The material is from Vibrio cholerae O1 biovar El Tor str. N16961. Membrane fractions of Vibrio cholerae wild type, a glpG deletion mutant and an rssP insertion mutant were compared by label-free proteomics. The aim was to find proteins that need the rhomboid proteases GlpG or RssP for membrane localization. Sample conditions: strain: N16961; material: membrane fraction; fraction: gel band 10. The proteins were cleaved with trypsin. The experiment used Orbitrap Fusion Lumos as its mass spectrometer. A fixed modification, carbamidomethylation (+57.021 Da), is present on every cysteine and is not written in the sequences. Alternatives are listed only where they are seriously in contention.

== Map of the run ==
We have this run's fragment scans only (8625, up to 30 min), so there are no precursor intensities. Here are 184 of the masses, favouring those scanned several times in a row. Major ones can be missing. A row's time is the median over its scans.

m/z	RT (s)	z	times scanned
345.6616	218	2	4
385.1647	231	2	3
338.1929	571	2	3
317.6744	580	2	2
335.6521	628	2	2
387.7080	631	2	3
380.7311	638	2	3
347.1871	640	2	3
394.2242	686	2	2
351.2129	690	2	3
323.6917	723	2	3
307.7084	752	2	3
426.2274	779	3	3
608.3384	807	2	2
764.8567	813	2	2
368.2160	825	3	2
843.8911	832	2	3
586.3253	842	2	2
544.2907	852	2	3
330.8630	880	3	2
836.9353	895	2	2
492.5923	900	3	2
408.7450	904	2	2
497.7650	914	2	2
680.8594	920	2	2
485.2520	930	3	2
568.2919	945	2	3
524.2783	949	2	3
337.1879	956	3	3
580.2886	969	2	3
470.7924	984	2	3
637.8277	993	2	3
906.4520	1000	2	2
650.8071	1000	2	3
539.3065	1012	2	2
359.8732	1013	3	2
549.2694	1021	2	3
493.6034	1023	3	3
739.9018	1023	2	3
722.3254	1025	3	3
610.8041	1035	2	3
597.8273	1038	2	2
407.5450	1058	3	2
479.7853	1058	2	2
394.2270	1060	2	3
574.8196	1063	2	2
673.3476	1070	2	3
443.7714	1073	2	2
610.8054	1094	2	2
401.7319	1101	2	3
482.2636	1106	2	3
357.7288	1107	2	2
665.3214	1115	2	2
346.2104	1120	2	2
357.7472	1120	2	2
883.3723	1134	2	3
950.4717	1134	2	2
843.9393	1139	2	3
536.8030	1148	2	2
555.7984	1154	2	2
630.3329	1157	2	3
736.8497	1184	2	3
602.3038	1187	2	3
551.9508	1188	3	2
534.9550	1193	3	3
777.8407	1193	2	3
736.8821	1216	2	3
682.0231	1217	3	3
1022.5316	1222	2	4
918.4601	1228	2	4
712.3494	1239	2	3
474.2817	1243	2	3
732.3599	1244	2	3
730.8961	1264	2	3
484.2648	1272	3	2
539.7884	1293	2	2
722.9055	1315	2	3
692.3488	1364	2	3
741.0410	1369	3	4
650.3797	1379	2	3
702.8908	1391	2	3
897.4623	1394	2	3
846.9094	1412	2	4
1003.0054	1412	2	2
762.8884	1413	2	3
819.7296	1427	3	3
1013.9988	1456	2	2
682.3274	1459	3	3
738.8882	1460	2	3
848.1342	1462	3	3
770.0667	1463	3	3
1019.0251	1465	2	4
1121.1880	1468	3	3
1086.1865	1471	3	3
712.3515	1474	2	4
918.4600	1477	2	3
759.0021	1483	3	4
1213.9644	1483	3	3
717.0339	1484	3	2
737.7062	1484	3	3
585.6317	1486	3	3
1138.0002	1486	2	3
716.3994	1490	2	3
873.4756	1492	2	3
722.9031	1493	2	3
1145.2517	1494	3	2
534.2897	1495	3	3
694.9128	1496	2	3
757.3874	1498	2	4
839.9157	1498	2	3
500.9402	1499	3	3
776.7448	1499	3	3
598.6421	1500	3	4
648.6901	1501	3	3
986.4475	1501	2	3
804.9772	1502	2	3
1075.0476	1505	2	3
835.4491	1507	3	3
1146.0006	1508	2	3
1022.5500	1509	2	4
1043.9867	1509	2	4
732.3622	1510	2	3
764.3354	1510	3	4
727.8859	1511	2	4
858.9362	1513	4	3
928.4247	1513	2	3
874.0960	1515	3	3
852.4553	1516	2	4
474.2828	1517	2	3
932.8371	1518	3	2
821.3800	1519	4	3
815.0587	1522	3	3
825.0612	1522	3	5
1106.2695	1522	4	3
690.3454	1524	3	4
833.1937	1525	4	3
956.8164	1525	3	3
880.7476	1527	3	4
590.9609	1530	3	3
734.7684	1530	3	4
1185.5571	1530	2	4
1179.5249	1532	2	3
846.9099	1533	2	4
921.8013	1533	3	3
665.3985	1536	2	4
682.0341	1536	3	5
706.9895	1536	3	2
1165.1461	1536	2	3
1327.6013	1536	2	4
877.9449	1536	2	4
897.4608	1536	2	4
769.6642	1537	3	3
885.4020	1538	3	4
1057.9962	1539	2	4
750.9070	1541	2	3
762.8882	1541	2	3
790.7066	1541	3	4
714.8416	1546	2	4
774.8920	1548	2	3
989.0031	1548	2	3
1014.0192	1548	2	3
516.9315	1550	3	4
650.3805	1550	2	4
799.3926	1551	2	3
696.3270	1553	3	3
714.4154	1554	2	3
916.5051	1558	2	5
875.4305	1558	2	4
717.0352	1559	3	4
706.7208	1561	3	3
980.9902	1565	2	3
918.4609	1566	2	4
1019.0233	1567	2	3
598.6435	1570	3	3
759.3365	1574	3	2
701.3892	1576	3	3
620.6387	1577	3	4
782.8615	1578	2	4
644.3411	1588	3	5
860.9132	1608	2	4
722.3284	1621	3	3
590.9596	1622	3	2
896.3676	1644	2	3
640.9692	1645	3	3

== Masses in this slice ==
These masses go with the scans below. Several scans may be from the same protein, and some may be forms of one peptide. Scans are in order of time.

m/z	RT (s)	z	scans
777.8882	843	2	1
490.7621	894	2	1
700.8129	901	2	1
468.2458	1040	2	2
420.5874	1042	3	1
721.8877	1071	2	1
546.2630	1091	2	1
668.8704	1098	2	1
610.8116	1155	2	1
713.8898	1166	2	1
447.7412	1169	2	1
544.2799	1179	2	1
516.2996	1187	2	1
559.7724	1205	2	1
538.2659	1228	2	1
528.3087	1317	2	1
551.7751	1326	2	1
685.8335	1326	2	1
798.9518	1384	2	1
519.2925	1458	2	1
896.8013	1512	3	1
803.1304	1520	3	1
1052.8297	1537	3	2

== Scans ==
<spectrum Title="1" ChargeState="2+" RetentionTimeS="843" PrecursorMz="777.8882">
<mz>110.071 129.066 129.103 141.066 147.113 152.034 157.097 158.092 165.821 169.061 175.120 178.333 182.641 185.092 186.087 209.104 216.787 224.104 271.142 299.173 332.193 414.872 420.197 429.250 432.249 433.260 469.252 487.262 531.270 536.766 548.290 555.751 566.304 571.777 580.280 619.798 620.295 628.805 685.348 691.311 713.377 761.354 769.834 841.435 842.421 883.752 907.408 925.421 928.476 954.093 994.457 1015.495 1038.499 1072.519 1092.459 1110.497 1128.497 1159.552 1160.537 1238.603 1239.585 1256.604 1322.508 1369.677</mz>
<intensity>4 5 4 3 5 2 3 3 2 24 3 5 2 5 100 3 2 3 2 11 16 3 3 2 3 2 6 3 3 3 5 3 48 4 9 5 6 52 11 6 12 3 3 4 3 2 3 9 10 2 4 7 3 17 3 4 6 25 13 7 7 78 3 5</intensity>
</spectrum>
Interpreted peaks:
* 158.092 = y1-NH3+
* 175.120 = y1+
* 548.290 = y4-H2O+
* 566.304 = y4+
* 713.377 = b6+
* 842.421 = b7+
Best match: QMIRSPEFYLDR
Conf.: 0.90
From: T3SS2 inner membrane channel protein (LcrD HrcV EscV SsaV) (ssaV, A0A655X7J9)

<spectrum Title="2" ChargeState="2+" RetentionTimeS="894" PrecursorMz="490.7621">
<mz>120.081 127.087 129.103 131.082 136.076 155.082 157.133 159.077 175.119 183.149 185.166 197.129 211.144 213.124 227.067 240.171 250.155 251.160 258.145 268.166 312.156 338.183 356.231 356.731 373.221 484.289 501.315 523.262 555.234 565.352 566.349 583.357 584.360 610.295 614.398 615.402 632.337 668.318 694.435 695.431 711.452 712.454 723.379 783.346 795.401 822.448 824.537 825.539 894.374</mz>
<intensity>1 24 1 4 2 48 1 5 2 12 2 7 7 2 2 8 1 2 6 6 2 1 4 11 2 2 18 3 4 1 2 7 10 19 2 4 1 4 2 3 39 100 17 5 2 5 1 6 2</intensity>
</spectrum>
Interpreted peaks:
* 131.082 = a2+
* 136.076 = imm Y
* 159.077 = b2+
* 175.119 = y1+
* 258.145 = b3+
* 338.183 = y2+
* 523.262 = y4+
* 610.295 = y5+
* 723.379 = y6+
* 822.448 = y7+
Best match: SAVLSANYR
Conf.: 0.99
From: Iron(III) compound receptor (VC_0200, Q9KVE6)
Another precursor seems to contribute: GPIPLPTRK, 2+, precursor 489.81. Ions: b2+ 155.082, b3+ 268.166, y4+ 501.315, y5+ 614.398, y6+ 711.452, y7+ 824.537

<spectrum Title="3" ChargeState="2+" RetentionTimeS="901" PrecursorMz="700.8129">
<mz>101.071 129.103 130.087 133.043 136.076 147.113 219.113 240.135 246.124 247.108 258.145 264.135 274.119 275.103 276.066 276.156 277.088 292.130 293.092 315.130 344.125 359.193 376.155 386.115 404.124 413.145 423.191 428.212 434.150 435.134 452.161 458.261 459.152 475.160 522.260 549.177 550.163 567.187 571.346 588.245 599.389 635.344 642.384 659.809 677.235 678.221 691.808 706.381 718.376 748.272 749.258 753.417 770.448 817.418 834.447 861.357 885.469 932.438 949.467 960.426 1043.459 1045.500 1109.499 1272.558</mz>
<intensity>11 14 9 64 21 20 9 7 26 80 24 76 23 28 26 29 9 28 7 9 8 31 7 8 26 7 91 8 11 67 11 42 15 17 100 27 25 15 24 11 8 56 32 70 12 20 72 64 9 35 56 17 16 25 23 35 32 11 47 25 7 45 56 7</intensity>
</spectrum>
Interpreted peaks:
* 101.071 = a1+
* 129.103 = y1-H2O+
* 130.087 = y1-NH3+
* 133.043 = imm C(cam)
* 136.076 = imm Y
* 147.113 = y1+
* 258.145 = y2-H2O+
* 264.135 = a2+
* 274.119 = b2-H2O+
* 275.103 = b2-NH3+
* 276.066 = internal-CD
* 276.156 = y2+
* 277.088 = internal-M[Oxidation]E
* 292.130 = b2+
* 315.130 = internal-DQA
* 359.193 = y3-CH4SO+
* 376.155 = internal-VM[Oxidation]E
* 404.124 = internal-CDQ
* 423.191 = y3+
* 428.212 = internal-DQAI
* 434.150 = b3-H2O+
* 435.134 = b3-NH3+
* 452.161 = b3+
* 458.261 = y4-CH4SO+
* 475.160 = internal-CDQA
* 522.260 = y4+
* 549.177 = b4-H2O+
* 550.163 = b4-NH3+
* 567.187 = b4+
* 571.346 = y5-CH4SO+
* 635.344 = y5+
* 642.384 = y6-CH4SO+
* 677.235 = b5-H2O+
* 678.221 = b5-NH3+
* 691.808 = precursor-H2O++
* 706.381 = y6+
* 748.272 = b6-H2O+
* 749.258 = b6-NH3+
* 817.418 = y7-NH3+
* 834.447 = y7+
* 861.357 = b7-H2O+
* 885.469 = y8-CH4SO+
* 932.438 = y8-NH3+
* 949.467 = y8+
* 960.426 = b8-H2O+
* 1045.500 = y9-CH4SO+
* 1109.499 = y9+
* 1272.558 = y10+
Best match: QYCDQAIVM[Oxidation]EK
Conf.: 0.99
From: Lipopolysaccharide/O-antigen transport protein (VC_0247, Q9KVA2)

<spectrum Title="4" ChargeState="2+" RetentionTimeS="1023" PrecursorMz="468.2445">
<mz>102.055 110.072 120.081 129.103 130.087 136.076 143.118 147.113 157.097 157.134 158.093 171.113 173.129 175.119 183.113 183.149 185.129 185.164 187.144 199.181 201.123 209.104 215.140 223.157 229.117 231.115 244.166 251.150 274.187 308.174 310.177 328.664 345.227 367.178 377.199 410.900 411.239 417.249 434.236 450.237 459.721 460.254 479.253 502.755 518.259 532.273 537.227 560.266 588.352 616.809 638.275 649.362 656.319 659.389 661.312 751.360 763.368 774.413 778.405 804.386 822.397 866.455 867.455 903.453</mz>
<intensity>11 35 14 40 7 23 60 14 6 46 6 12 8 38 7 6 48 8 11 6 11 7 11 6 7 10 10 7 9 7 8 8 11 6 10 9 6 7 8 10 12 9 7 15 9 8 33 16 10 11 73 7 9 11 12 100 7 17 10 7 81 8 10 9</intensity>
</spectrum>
Interpreted peaks:
* 157.134 = a2+
* 158.093 = y1-NH3+
* 175.119 = y1+
* 185.129 = b2+
* 187.144 = internal-LT-CO
* 215.140 = internal-LT
* 367.178 = y6-H2O++
* 377.199 = y3+
* 537.227 = y4+
* 638.275 = y5+
* 751.360 = y6+
* 804.386 = y7-H2O+
* 822.397 = y7+
Best match: IALTCAMR
Conf.: 0.99
From: Thymidine phosphorylase (deoA, Q9KPL8)

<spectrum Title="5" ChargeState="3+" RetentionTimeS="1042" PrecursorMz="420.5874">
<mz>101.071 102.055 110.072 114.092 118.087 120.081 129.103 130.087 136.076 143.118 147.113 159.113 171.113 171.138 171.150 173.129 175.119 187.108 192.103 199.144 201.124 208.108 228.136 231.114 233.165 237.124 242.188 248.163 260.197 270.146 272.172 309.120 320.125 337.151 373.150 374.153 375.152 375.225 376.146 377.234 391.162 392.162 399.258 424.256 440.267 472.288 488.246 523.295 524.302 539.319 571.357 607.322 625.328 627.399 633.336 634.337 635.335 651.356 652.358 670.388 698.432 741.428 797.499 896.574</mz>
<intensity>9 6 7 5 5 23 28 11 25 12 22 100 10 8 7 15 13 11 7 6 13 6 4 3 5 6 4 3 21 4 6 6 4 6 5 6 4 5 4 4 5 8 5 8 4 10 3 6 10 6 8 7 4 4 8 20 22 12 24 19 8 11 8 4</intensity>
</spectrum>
Interpreted peaks:
* 136.076 = imm Y
* 175.119 = y1+
* 237.124 = a2+
* 272.172 = y2+
* 399.258 = y7++
* 627.399 = y5+
* 698.432 = y6+
* 797.499 = y7+
* 896.574 = y8+
Best match: YTVVVANLKPR
Conf.: 0.90
From: Methionine--tRNA ligase (metG, Q9KT69)

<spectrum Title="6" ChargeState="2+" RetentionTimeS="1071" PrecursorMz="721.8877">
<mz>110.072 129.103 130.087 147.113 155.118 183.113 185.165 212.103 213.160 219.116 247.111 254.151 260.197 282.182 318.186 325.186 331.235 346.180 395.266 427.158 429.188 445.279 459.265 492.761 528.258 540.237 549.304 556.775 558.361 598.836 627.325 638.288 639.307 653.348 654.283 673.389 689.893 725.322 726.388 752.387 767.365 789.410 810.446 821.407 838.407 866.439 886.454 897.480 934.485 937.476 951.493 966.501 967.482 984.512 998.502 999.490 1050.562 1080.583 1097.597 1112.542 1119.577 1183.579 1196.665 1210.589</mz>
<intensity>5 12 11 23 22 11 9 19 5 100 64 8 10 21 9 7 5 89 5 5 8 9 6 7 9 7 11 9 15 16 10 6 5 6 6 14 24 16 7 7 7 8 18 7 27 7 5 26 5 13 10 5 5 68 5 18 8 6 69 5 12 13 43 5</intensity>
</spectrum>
Interpreted peaks:
* 110.072 = imm H
* 129.103 = y1-H2O+
* 130.087 = y1-NH3+
* 147.113 = y1+
* 183.113 = b2-CH4SO+
* 185.165 = internal-VL-CO
* 213.160 = internal-VL
* 219.116 = a2+
* 247.111 = b2+
* 260.197 = y2+
* 282.182 = b3-CH4SO+
* 318.186 = a3+
* 331.235 = y3+
* 346.180 = b3+
* 395.266 = b4-CH4SO+
* 427.158 = internal-SSHD
* 445.279 = y4+
* 459.265 = b4+
* 492.761 = y9++
* 549.304 = y10++
* 556.775 = b10++
* 558.361 = y5+
* 598.836 = y11++
* 673.389 = y6+
* 689.893 = precursor-CH4SO++
* 810.446 = y7+
* 897.480 = y8+
* 966.501 = y9-H2O+
* 967.482 = y9-NH3+
* 984.512 = y9+
* 998.502 = b9+
* 1097.597 = y10+
* 1112.542 = b10+
* 1119.577 = b11-CH4SO+
* 1183.579 = b11+
* 1196.665 = y11+
Best match: M[Oxidation]VVLSSHDLNAIK
Conf.: 0.99
From: Lipopolysaccharide/O-antigen transport protein (VC_0247, Q9KVA2)

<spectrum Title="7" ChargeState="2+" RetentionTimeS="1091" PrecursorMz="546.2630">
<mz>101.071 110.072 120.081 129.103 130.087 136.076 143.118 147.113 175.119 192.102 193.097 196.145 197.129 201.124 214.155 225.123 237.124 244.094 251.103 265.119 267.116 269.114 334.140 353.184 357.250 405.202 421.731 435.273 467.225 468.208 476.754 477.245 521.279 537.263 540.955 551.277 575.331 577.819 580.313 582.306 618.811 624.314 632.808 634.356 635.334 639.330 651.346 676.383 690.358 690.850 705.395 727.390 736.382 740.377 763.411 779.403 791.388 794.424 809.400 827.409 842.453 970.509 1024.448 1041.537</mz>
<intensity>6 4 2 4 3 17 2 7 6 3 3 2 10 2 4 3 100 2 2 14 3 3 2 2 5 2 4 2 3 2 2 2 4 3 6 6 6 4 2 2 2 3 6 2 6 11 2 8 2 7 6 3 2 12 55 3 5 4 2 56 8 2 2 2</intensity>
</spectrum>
Interpreted peaks:
* 120.081 = imm F
* 136.076 = imm Y
* 175.119 = y1+
* 237.124 = a2+
* 251.103 = internal-YS
* 265.119 = b2+
* 334.140 = b3-H2O+
* 405.202 = y7-H2O++
* 435.273 = y3+
* 537.263 = precursor-H2O++
* 575.331 = y5-CH4SO+
* 582.306 = y4+
* 639.330 = y5+
* 676.383 = y6-CH4SO+
* 740.377 = y6+
* 763.411 = y7-CH4SO+
* 809.400 = y7-H2O+
* 827.409 = y7+
Best match: TYSTGM[Oxidation]FLR
Conf.: 0.99
From: Lipopolysaccharide/O-antigen transport protein (VC_0247, Q9KVA2)
Another precursor seems to contribute: QLQDLAQHANYPIK, 3+, precursor 546.96. Ions: y1+ 147.113, y3+ 357.250, y5+ 634.356, y6+ 705.395, y7+ 842.453, y8+ 970.509

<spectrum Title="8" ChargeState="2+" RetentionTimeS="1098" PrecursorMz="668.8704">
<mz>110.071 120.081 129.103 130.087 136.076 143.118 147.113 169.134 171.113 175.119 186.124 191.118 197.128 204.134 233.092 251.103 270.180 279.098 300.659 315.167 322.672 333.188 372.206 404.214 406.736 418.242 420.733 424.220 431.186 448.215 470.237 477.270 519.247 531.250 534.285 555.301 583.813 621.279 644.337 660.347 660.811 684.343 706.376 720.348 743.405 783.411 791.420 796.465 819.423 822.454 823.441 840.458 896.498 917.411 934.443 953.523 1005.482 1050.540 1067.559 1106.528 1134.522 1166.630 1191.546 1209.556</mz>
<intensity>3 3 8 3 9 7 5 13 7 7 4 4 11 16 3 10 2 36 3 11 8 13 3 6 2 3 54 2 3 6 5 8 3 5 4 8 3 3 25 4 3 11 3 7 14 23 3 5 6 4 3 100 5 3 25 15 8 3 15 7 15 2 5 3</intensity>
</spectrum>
Interpreted peaks:
* 110.071 = imm H
* 143.118 = a2+
* 171.113 = b2+
* 175.119 = y1+
* 270.180 = b3+
* 418.242 = y4+
* 424.220 = b5-NH3+
* 534.285 = y10++
* 555.301 = y5+
* 583.813 = y11++
* 684.343 = y6+
* 783.411 = y7+
* 896.498 = y8+
* 953.523 = y9+
* 1050.540 = y10-NH3+
* 1067.559 = y10+
* 1166.630 = y11+
Best match: GLVNGIVEHTAAR
Conf.: 0.99
From: Purine nucleoside phosphorylase (VC_0710, Q9KU19)

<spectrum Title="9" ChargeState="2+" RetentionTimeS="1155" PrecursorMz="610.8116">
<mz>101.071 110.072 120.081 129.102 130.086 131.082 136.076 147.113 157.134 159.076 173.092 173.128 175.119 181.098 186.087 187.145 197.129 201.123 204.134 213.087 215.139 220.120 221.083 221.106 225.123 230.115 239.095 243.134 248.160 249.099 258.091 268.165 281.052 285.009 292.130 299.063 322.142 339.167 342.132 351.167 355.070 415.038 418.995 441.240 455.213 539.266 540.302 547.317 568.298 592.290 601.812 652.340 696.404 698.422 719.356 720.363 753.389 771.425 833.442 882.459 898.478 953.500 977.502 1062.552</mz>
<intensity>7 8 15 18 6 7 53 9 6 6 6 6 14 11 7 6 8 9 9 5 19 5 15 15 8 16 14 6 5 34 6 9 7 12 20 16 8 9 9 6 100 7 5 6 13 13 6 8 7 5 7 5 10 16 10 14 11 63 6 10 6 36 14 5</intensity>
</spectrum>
Interpreted peaks:
* 101.071 = imm Q
* 129.102 = y1-H2O+
* 130.086 = y1-NH3+
* 131.082 = a2+
* 136.076 = imm Y
* 147.113 = y1+
* 159.076 = b2+
* 204.134 = y2+
* 322.142 = b3+
* 342.132 = internal-PED
* 441.240 = y8-H2O++
* 455.213 = internal-PEDL
* 568.298 = internal-PEDLI
* 601.812 = precursor-H2O++
* 771.425 = y7+
* 882.459 = y8-NH3+
* 1062.552 = y9+
Best match: SAYQPEDLIGK
Conf.: 0.99
From: Methionine--tRNA ligase (metG, Q9KT69)

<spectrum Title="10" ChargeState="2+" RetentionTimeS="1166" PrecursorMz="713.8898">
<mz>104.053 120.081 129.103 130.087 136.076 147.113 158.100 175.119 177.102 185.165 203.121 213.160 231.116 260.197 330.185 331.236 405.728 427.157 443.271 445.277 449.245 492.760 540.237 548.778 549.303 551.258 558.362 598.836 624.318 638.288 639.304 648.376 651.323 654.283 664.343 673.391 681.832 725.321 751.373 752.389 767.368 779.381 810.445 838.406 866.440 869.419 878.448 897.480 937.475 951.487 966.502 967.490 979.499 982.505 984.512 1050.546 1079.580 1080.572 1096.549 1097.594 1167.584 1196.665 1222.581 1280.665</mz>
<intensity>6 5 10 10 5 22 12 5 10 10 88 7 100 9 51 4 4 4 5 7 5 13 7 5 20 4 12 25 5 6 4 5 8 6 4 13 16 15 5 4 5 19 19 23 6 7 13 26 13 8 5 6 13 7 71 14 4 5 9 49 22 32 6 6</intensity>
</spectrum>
Compared with scan 6, this peptide measures about 16.00 Da lighter. Recurring here: scan 6's y7+, y8+, y9+, y9++, y10+, y10++, y11+ and y11++. Shifted by that mass: that scan's b2+ to 231.116, b3+ to 330.185, b4+ to 443.271, b9+ to 982.505, b10+ to 1096.549.
Interpreted peaks:
* 104.053 = imm M
* 129.103 = y1-H2O+
* 130.087 = y1-NH3+
* 147.113 = y1+
* 185.165 = internal-VL-CO
* 203.121 = a2+
* 213.160 = internal-VL
* 231.116 = b2+
* 260.197 = y2+
* 330.185 = b3+
* 331.236 = y3+
* 405.728 = y7++
* 427.157 = internal-SSHD
* 443.271 = b4+
* 445.277 = y4+
* 449.245 = y8++
* 492.760 = y9++
* 548.778 = b10++
* 549.303 = y10++
* 558.362 = y5+
* 598.836 = y11++
* 648.376 = y12++
* 673.391 = y6+
* 810.445 = y7+
* 869.419 = b8+
* 897.480 = y8+
* 966.502 = y9-H2O+
* 967.490 = y9-NH3+
* 982.505 = b9+
* 984.512 = y9+
* 1079.580 = y10-H2O+
* 1080.572 = y10-NH3+
* 1096.549 = b10+
* 1097.594 = y10+
* 1167.584 = b11+
* 1196.665 = y11+
* 1280.665 = b12+
Best match: MVVLSSHDLNAIK
Conf.: 0.99
From: Lipopolysaccharide/O-antigen transport protein (VC_0247, Q9KVA2)

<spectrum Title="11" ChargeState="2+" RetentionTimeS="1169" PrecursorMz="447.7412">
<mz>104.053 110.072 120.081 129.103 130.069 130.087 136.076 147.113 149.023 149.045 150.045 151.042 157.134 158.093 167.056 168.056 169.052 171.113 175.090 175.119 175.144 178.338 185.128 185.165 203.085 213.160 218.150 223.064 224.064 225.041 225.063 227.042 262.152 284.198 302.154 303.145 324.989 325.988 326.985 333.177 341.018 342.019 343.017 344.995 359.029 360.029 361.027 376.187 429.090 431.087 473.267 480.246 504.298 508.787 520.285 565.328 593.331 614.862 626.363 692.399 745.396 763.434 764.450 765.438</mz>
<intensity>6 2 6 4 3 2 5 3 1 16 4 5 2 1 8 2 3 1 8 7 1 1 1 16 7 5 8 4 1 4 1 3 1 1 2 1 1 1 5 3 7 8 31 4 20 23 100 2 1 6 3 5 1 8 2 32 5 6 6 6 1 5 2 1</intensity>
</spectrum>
Interpreted peaks:
* 104.053 = imm M
* 120.081 = imm F
* 129.103 = y1-H2O+
* 130.087 = y1-NH3+
* 147.113 = y1+
* 175.090 = a2+
* 203.085 = b2+
* 218.150 = y2+
* 302.154 = b3+
* 333.177 = y3+
* 480.246 = y4+
* 593.331 = y5+
* 692.399 = y6+
* 763.434 = y7+
Best match: MAVIFDAK
Conf.: 0.99
From: DNA polymerase I (polA, Q9KVN3)

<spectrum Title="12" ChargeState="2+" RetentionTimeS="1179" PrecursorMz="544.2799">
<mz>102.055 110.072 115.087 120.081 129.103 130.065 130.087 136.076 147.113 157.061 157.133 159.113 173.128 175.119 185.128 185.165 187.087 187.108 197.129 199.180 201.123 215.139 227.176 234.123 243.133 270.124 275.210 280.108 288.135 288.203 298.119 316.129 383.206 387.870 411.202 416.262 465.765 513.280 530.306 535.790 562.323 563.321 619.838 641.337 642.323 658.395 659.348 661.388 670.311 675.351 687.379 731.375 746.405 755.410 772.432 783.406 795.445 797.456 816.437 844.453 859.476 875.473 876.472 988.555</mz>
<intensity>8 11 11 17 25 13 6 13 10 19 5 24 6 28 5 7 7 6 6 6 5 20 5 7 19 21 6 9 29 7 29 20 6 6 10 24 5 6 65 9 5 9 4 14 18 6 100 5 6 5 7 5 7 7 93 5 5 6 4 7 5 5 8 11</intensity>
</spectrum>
Interpreted peaks:
* 102.055 = a1+
* 157.133 = internal-AI-CO
* 175.119 = y1+
* 185.128 = internal-AI
* 215.139 = internal-LE-CO
* 243.133 = internal-LE
* 288.135 = a2+
* 288.203 = y2+
* 298.119 = b2-H2O+
* 316.129 = b2+
* 411.202 = b3-H2O+
* 416.262 = y4+
* 513.280 = y5-NH3+
* 530.306 = y5+
* 641.337 = y6-H2O+
* 642.323 = y6-NH3+
* 659.348 = y6+
* 755.410 = y7-NH3+
* 772.432 = y7+
Best match: EWLENGAIR
Conf.: 0.99
From: Tyrosine--tRNA ligase 1 (tyrS1, Q9KUQ0)

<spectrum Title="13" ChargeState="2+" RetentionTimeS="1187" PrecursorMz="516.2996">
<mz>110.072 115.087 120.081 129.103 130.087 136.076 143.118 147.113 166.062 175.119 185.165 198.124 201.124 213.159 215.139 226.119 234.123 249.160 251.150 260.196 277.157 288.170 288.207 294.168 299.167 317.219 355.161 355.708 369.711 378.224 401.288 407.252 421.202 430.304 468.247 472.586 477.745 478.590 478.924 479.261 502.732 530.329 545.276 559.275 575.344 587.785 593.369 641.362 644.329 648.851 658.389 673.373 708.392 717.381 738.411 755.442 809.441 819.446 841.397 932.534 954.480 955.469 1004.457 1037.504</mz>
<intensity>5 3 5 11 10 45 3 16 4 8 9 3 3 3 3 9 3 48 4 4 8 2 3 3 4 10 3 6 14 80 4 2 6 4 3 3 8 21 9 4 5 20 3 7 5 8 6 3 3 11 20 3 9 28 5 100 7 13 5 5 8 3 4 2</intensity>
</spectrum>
Interpreted peaks:
* 136.076 = imm Y
* 175.119 = y1+
* 198.124 = internal-PQ-CO
* 226.119 = internal-PQ
* 249.160 = a2+
* 277.157 = b2+
* 288.207 = y2+
* 355.161 = internal-PQE
* 369.711 = y6-NH3++
* 378.224 = y6++
* 401.288 = y3+
* 468.247 = internal-LPQE
* 530.329 = y4+
* 641.362 = y5-NH3+
* 658.389 = y5+
* 738.411 = y6-NH3+
* 755.442 = y6+
Best match: YLPQEIIR
Conf.: 0.99
From: Thymidine phosphorylase (deoA, Q9KPL8)
Another precursor seems to contribute: IHRPAYTDYIGIK, 3+, precursor 516.28. Ions: y1+ 147.113, b2+ 251.150, y2+ 260.196, y3+ 317.219, b3+ 407.252, y4+ 430.304, b5+ 575.344, y5+ 593.369, y6+ 708.392, y7+ 809.441, b8+ 954.480

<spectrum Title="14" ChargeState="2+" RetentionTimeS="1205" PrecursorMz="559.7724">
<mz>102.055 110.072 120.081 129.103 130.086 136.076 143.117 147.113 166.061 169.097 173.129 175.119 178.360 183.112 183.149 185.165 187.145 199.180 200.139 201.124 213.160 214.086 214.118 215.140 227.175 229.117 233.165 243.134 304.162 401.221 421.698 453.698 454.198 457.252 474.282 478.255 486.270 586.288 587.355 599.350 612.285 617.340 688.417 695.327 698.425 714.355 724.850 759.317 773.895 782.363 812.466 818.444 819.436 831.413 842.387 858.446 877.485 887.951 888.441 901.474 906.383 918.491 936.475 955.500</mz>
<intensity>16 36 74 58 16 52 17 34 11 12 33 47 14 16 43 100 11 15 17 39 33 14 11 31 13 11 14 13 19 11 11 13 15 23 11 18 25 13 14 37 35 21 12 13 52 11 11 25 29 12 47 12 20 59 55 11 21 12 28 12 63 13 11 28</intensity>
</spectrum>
Interpreted peaks:
* 120.081 = imm F
* 129.103 = y1-H2O+
* 130.086 = y1-NH3+
* 147.113 = y1+
* 185.165 = a2+
* 213.160 = b2+
* 421.698 = y7-CH4SO++
* 453.698 = y7++
* 612.285 = y5+
* 759.317 = y6+
* 842.387 = y7-CH4SO+
* 906.383 = y7+
Best match: LVFM[Oxidation]GCTFK
Conf.: 0.99
From: Lipopolysaccharide/O-antigen transport protein (VC_0247, Q9KVA2)
Another precursor seems to contribute: TRVELVNLPIDSAGRPNIHQEPQGR, 5+, precursor 560.10. Ions: y1+ 175.119, y4+ 457.252, b4+ 486.270, b5+ 599.350, b6+ 698.425, y6+ 714.355, b7+ 812.466

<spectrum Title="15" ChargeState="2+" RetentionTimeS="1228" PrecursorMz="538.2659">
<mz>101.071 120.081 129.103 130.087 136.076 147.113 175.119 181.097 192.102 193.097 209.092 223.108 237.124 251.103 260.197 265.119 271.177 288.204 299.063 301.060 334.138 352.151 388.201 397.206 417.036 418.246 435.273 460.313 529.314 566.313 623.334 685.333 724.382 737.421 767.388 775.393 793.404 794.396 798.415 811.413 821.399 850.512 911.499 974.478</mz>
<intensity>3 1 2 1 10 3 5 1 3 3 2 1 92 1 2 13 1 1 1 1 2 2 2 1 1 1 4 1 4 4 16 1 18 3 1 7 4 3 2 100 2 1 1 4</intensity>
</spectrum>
Relative to scan 7, this peptide measures about 15.99 Da lighter. Shared peaks include scan 7's b2+, y1+ and y3+. Shifted by that mass: scan 7's y4+ to 566.313, y5+ to 623.334, y6+ to 724.382, y7+ to 811.413.
Interpreted peaks:
* 120.081 = imm F
* 136.076 = imm Y
* 175.119 = y1+
* 223.108 = internal-YS-CO
* 237.124 = a2+
* 251.103 = internal-YS
* 265.119 = b2+
* 271.177 = y2-NH3+
* 288.204 = y2+
* 334.138 = b3-H2O+
* 352.151 = b3+
* 397.206 = y7-H2O++
* 418.246 = y3-NH3+
* 435.273 = y3+
* 566.313 = y4+
* 623.334 = y5+
* 724.382 = y6+
* 793.404 = y7-H2O+
* 811.413 = y7+
* 974.478 = y8+
Best match: TYSTGMFLR
Conf.: 0.99
From: Lipopolysaccharide/O-antigen transport protein (VC_0247, Q9KVA2)

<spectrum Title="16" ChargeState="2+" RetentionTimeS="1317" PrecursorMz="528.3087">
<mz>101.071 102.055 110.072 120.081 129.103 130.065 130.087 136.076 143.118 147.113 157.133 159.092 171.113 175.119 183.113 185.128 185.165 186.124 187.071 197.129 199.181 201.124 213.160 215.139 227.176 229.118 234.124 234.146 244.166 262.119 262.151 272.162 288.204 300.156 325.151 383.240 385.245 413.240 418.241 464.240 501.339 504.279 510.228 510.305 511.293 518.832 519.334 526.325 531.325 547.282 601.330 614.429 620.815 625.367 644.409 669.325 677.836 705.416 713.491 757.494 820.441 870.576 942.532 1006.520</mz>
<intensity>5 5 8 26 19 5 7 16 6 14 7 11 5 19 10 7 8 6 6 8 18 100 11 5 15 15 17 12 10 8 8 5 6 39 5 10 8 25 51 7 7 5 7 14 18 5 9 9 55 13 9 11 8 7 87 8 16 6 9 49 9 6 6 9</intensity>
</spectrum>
Interpreted peaks:
* 102.055 = imm E
* 175.119 = y1+
* 201.124 = a2+
* 229.118 = b2+
* 288.204 = y2+
* 601.330 = y5+
* 942.532 = y8+
Best match: IDLLSPELR
Conf.: 0.98
From: Small ribosomal subunit biogenesis GTPase RsgA (rsgA, Q9KV18)
Another precursor seems to contribute: QNVVLALGLK, 2+, precursor 527.83. Ions: y1+ 147.113, y5+ 501.339, y6+ 614.429, b6+ 625.367, y7+ 713.491

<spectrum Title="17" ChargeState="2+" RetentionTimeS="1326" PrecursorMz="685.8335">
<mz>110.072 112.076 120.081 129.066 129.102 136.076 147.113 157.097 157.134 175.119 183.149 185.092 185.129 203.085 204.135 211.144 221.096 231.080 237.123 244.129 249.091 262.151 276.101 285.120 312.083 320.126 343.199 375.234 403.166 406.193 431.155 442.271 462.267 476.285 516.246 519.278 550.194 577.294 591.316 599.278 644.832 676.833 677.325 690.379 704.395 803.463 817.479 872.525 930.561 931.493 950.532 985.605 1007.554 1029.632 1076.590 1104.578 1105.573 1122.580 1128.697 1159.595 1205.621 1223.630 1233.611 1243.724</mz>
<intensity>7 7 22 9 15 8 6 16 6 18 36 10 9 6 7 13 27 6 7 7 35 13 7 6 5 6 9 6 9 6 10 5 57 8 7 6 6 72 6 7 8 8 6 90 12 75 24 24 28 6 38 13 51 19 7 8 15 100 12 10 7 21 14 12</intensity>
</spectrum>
Interpreted peaks:
* 120.081 = imm F
* 175.119 = y1+
* 249.091 = a2+
* 375.234 = y3+
* 676.833 = precursor-H2O++
* 677.325 = precursor-NH3++
* 950.532 = y8+
* 1205.621 = y11-H2O+
* 1223.630 = y11+
Best match: M[Oxidation]EGSVSEFLTVR
Conf.: 0.55
From: Type II secretion system protein L (epsL, P45782), if the peptide is right
Another precursor seems to contribute: M[Oxidation]TNGFLIDSISR, 2+, precursor 685.34. Ions: y2+ 262.151, y4+ 462.267, y5+ 577.294, y6+ 690.379, y7+ 803.463, y9+ 1007.554

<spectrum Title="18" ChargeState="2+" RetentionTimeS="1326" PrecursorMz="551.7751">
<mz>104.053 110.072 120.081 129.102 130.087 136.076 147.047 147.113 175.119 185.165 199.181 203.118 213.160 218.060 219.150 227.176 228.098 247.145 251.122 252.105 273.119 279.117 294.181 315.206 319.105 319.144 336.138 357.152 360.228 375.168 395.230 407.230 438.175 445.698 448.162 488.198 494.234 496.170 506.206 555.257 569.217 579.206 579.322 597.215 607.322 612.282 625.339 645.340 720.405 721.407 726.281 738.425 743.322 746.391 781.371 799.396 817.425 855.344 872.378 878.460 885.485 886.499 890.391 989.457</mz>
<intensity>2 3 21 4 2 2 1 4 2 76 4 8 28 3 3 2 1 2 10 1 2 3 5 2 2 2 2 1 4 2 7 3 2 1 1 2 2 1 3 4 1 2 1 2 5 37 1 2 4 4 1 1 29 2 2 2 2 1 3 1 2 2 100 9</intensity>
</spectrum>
Against scan 14, the neutral mass is about 15.99 Da lighter. Shared peaks include scan 14's b2+, y1+ and y5+. Moved by the same mass, divided by the ion's charge: scan 14's y6+ to 743.322, y7+ to 890.391, y7++ to 445.698.
Interpreted peaks:
* 104.053 = imm M
* 120.081 = imm F
* 129.102 = y1-H2O+
* 130.087 = y1-NH3+
* 147.113 = y1+
* 185.165 = a2+
* 213.160 = b2+
* 218.060 = internal-GC
* 219.150 = internal-VF-CO
* 247.145 = internal-VF
* 251.122 = internal-FM-CO
* 279.117 = internal-FM
* 294.181 = y2+
* 319.105 = internal-GCT
* 336.138 = internal-FMG
* 360.228 = b3+
* 395.230 = y3+
* 445.698 = y7++
* 496.170 = internal-FMGC
* 555.257 = y4+
* 612.282 = y5+
* 743.322 = y6+
* 872.378 = y7-H2O+
* 890.391 = y7+
* 989.457 = y8+
Best match: LVFMGCTFK
Conf.: 0.99
From: Lipopolysaccharide/O-antigen transport protein (VC_0247, Q9KVA2)

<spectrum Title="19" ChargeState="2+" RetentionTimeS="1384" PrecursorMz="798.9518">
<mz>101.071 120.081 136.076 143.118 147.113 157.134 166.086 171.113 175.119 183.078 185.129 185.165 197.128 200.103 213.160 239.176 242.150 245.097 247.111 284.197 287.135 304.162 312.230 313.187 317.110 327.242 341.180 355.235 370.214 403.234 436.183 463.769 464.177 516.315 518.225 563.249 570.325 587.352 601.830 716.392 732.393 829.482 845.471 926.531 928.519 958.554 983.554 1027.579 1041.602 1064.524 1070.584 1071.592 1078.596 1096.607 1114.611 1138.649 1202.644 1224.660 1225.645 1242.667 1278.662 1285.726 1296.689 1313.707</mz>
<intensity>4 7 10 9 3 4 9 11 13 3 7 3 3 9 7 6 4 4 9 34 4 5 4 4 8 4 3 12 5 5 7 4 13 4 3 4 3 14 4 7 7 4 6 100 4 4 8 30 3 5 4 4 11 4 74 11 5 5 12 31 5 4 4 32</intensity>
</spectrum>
Interpreted peaks:
* 101.071 = imm Q
* 143.118 = a2+
* 157.134 = internal-IA-CO
* 171.113 = b2+
* 175.119 = y1+
* 185.129 = internal-IA
* 185.165 = internal-LV-CO
* 200.103 = internal-AQ
* 213.160 = internal-LV
* 284.197 = b3+
* 287.135 = y2-NH3+
* 304.162 = y2+
* 313.187 = internal-IAQ
* 327.242 = a4+
* 355.235 = b4+
* 403.234 = y3+
* 463.769 = y8++
* 516.315 = y4+
* 570.325 = b6+
* 587.352 = y5+
* 716.392 = y6+
* 829.482 = y7+
* 926.531 = y8+
* 1027.579 = y9+
* 1096.607 = y10-H2O+
* 1114.611 = y10+
* 1224.660 = y11-H2O+
* 1225.645 = y11-NH3+
* 1242.667 = y11+
* 1296.689 = y12-NH3+
* 1313.707 = y12+
Best match: GLIAQSTPLEALVER
Conf.: 0.99
From: Tyrosine--tRNA ligase 1 (tyrS1, Q9KUQ0)

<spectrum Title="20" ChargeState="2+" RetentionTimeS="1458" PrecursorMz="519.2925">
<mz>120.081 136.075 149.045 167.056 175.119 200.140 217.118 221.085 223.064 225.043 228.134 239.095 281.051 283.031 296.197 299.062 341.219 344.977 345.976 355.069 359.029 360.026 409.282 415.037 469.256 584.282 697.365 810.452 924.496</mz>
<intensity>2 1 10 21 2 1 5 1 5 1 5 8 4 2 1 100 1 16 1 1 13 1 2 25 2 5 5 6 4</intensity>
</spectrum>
Interpreted peaks:
* 120.081 = imm F
* 175.119 = y1+
* 200.140 = a2+
* 228.134 = b2+
* 341.219 = b3+
* 469.256 = y3+
* 584.282 = y4+
* 697.365 = y5+
* 810.452 = y6+
* 924.496 = y7+
Best match: INLIDFFR
Conf.: 0.90
From: Tyrosine--tRNA ligase 1 (tyrS1, Q9KUQ0)

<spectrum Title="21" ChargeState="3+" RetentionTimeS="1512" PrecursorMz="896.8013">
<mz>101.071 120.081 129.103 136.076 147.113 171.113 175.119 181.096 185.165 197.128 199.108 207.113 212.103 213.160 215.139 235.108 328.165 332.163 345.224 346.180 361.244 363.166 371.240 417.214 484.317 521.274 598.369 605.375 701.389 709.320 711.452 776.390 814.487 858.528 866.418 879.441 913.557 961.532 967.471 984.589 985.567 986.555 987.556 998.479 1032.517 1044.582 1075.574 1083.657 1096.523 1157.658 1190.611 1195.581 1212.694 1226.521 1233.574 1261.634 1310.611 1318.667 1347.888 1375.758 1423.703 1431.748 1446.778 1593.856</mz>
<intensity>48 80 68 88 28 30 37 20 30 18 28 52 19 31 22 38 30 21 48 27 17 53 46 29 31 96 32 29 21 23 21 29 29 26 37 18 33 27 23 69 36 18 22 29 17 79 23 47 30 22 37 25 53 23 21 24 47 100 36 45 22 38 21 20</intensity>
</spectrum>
Interpreted peaks:
* 101.071 = imm Q
* 120.081 = imm F
* 175.119 = y1+
* 371.240 = y3+
* 484.317 = y4+
* 598.369 = y5+
* 711.452 = y6+
* 858.528 = y7+
* 987.556 = y8+
* 998.479 = b9+
* 1044.582 = y9+
* 1157.658 = y10+
Best match: EAQQAVEEIVAFSELGEFINLPVR
Conf.: 0.90
From: Lipopolysaccharide/O-antigen transport protein (VC_0247, Q9KVA2)
Another precursor seems to contribute: SFQIGADNGEAVMLTLK, 2+, precursor 897.46. Ions: y1+ 147.113, b2+ 235.108, y3+ 361.244, b3+ 363.166, y9+ 961.532, y11+ 1190.611, y13+ 1318.667, y14+ 1431.748

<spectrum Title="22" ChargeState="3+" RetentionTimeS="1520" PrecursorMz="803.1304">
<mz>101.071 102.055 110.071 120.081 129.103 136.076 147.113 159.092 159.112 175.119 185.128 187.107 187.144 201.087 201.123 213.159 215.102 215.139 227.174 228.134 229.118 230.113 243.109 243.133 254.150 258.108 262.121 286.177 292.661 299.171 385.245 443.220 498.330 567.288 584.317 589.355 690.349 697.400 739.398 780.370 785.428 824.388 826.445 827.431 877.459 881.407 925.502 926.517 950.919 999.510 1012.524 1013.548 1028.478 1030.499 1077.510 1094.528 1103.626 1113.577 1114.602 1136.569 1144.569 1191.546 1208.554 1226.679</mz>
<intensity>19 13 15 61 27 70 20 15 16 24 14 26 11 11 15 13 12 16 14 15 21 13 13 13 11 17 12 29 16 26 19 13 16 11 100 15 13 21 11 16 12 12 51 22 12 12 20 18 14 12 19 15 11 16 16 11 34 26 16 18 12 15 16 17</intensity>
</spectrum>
Interpreted peaks:
* 102.055 = imm E
* 159.112 = a2+
* 175.119 = y1+
* 187.107 = b2+
* 230.113 = internal-AAS
* 286.177 = b3+
* 292.661 = y6++
* 385.245 = b4+
* 498.330 = b5+
* 567.288 = y6-NH3+
* 584.317 = y6+
* 697.400 = y7+
* 826.445 = y8+
* 925.502 = y9+
* 1012.524 = y10+
* 1113.577 = y11+
* 1226.679 = y12+
Best match: SVVVLLAASDLILTSVEIPPGASR
Conf.: 0.99
From: Type II secretion system protein L (epsL, P45782)

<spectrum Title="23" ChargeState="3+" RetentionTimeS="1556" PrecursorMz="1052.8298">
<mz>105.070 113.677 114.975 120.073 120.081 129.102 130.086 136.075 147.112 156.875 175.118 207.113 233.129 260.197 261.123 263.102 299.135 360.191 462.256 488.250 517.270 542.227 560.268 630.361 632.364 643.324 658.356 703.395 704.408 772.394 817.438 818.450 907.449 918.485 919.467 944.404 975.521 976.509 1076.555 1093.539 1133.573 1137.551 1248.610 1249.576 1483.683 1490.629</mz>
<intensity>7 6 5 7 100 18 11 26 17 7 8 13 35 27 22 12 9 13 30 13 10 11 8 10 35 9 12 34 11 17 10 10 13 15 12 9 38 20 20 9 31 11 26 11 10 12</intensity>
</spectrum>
Interpreted peaks: no assignments
Best match: no reliable match

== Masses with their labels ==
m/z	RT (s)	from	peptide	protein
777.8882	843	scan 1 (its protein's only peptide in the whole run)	QMIRSPEFYLDR	ssaV (rests on one peptide)
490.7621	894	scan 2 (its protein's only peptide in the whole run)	SAVLSANYR	Iron(III) compound receptor (Q9KVE6) (rests on one peptide)
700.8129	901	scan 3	QYCDQAIVM[Oxidation]EK	Lipopolysaccharide/O-antigen transport protein (Q9KVA2)
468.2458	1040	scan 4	IALTCAMR	deoA
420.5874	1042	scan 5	YTVVVANLKPR	metG
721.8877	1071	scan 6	M[Oxidation]VVLSSHDLNAIK	Lipopolysaccharide/O-antigen transport protein (Q9KVA2)
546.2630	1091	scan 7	TYSTGM[Oxidation]FLR	Lipopolysaccharide/O-antigen transport protein (Q9KVA2)
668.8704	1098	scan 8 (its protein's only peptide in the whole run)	GLVNGIVEHTAAR	Purine nucleoside phosphorylase (Q9KU19) (rests on one peptide)
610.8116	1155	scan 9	SAYQPEDLIGK	metG
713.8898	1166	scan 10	MVVLSSHDLNAIK	Lipopolysaccharide/O-antigen transport protein (Q9KVA2)
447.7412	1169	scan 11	MAVIFDAK	polA
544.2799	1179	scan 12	EWLENGAIR	tyrS1
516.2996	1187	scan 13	YLPQEIIR	deoA
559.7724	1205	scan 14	LVFM[Oxidation]GCTFK	Lipopolysaccharide/O-antigen transport protein (Q9KVA2)
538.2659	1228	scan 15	TYSTGMFLR	Lipopolysaccharide/O-antigen transport protein (Q9KVA2)
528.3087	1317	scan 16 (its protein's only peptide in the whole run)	IDLLSPELR	rsgA (rests on one peptide)
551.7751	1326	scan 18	LVFMGCTFK	Lipopolysaccharide/O-antigen transport protein (Q9KVA2)
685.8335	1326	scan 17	M[Oxidation]EGSVSEFLTVR (uncertain)	epsL, if the peptide is right
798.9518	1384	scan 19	GLIAQSTPLEALVER	tyrS1
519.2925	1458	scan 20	INLIDFFR	tyrS1
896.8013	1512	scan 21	EAQQAVEEIVAFSELGEFINLPVR	Lipopolysaccharide/O-antigen transport protein (Q9KVA2)
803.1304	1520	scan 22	SVVVLLAASDLILTSVEIPPGASR	epsL
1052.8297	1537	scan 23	no label	-

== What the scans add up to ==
- Scans 3, 6, 7, 10, 14, 15, 18 and 21: 5 peptides of Lipopolysaccharide/O-antigen transport protein (VC_0247, Q9KVA2). These scans cover residues 141-182 and 226-249 of its 271 residues.
- Scans 4 and 13: 2 peptides of Thymidine phosphorylase (deoA, Q9KPL8). These scans cover residues 8-15 and 63-70 of its 448 residues.
- Scans 5 and 9: 2 peptides of Methionine--tRNA ligase (metG, Q9KT69). These scans cover residues 625-646 of its 683 residues.
- Scans 12, 19 and 20: 3 peptides of Tyrosine--tRNA ligase 1 (tyrS1, Q9KUQ0). These scans cover residues 14-28, 133-140 and 377-385 of its 426 residues.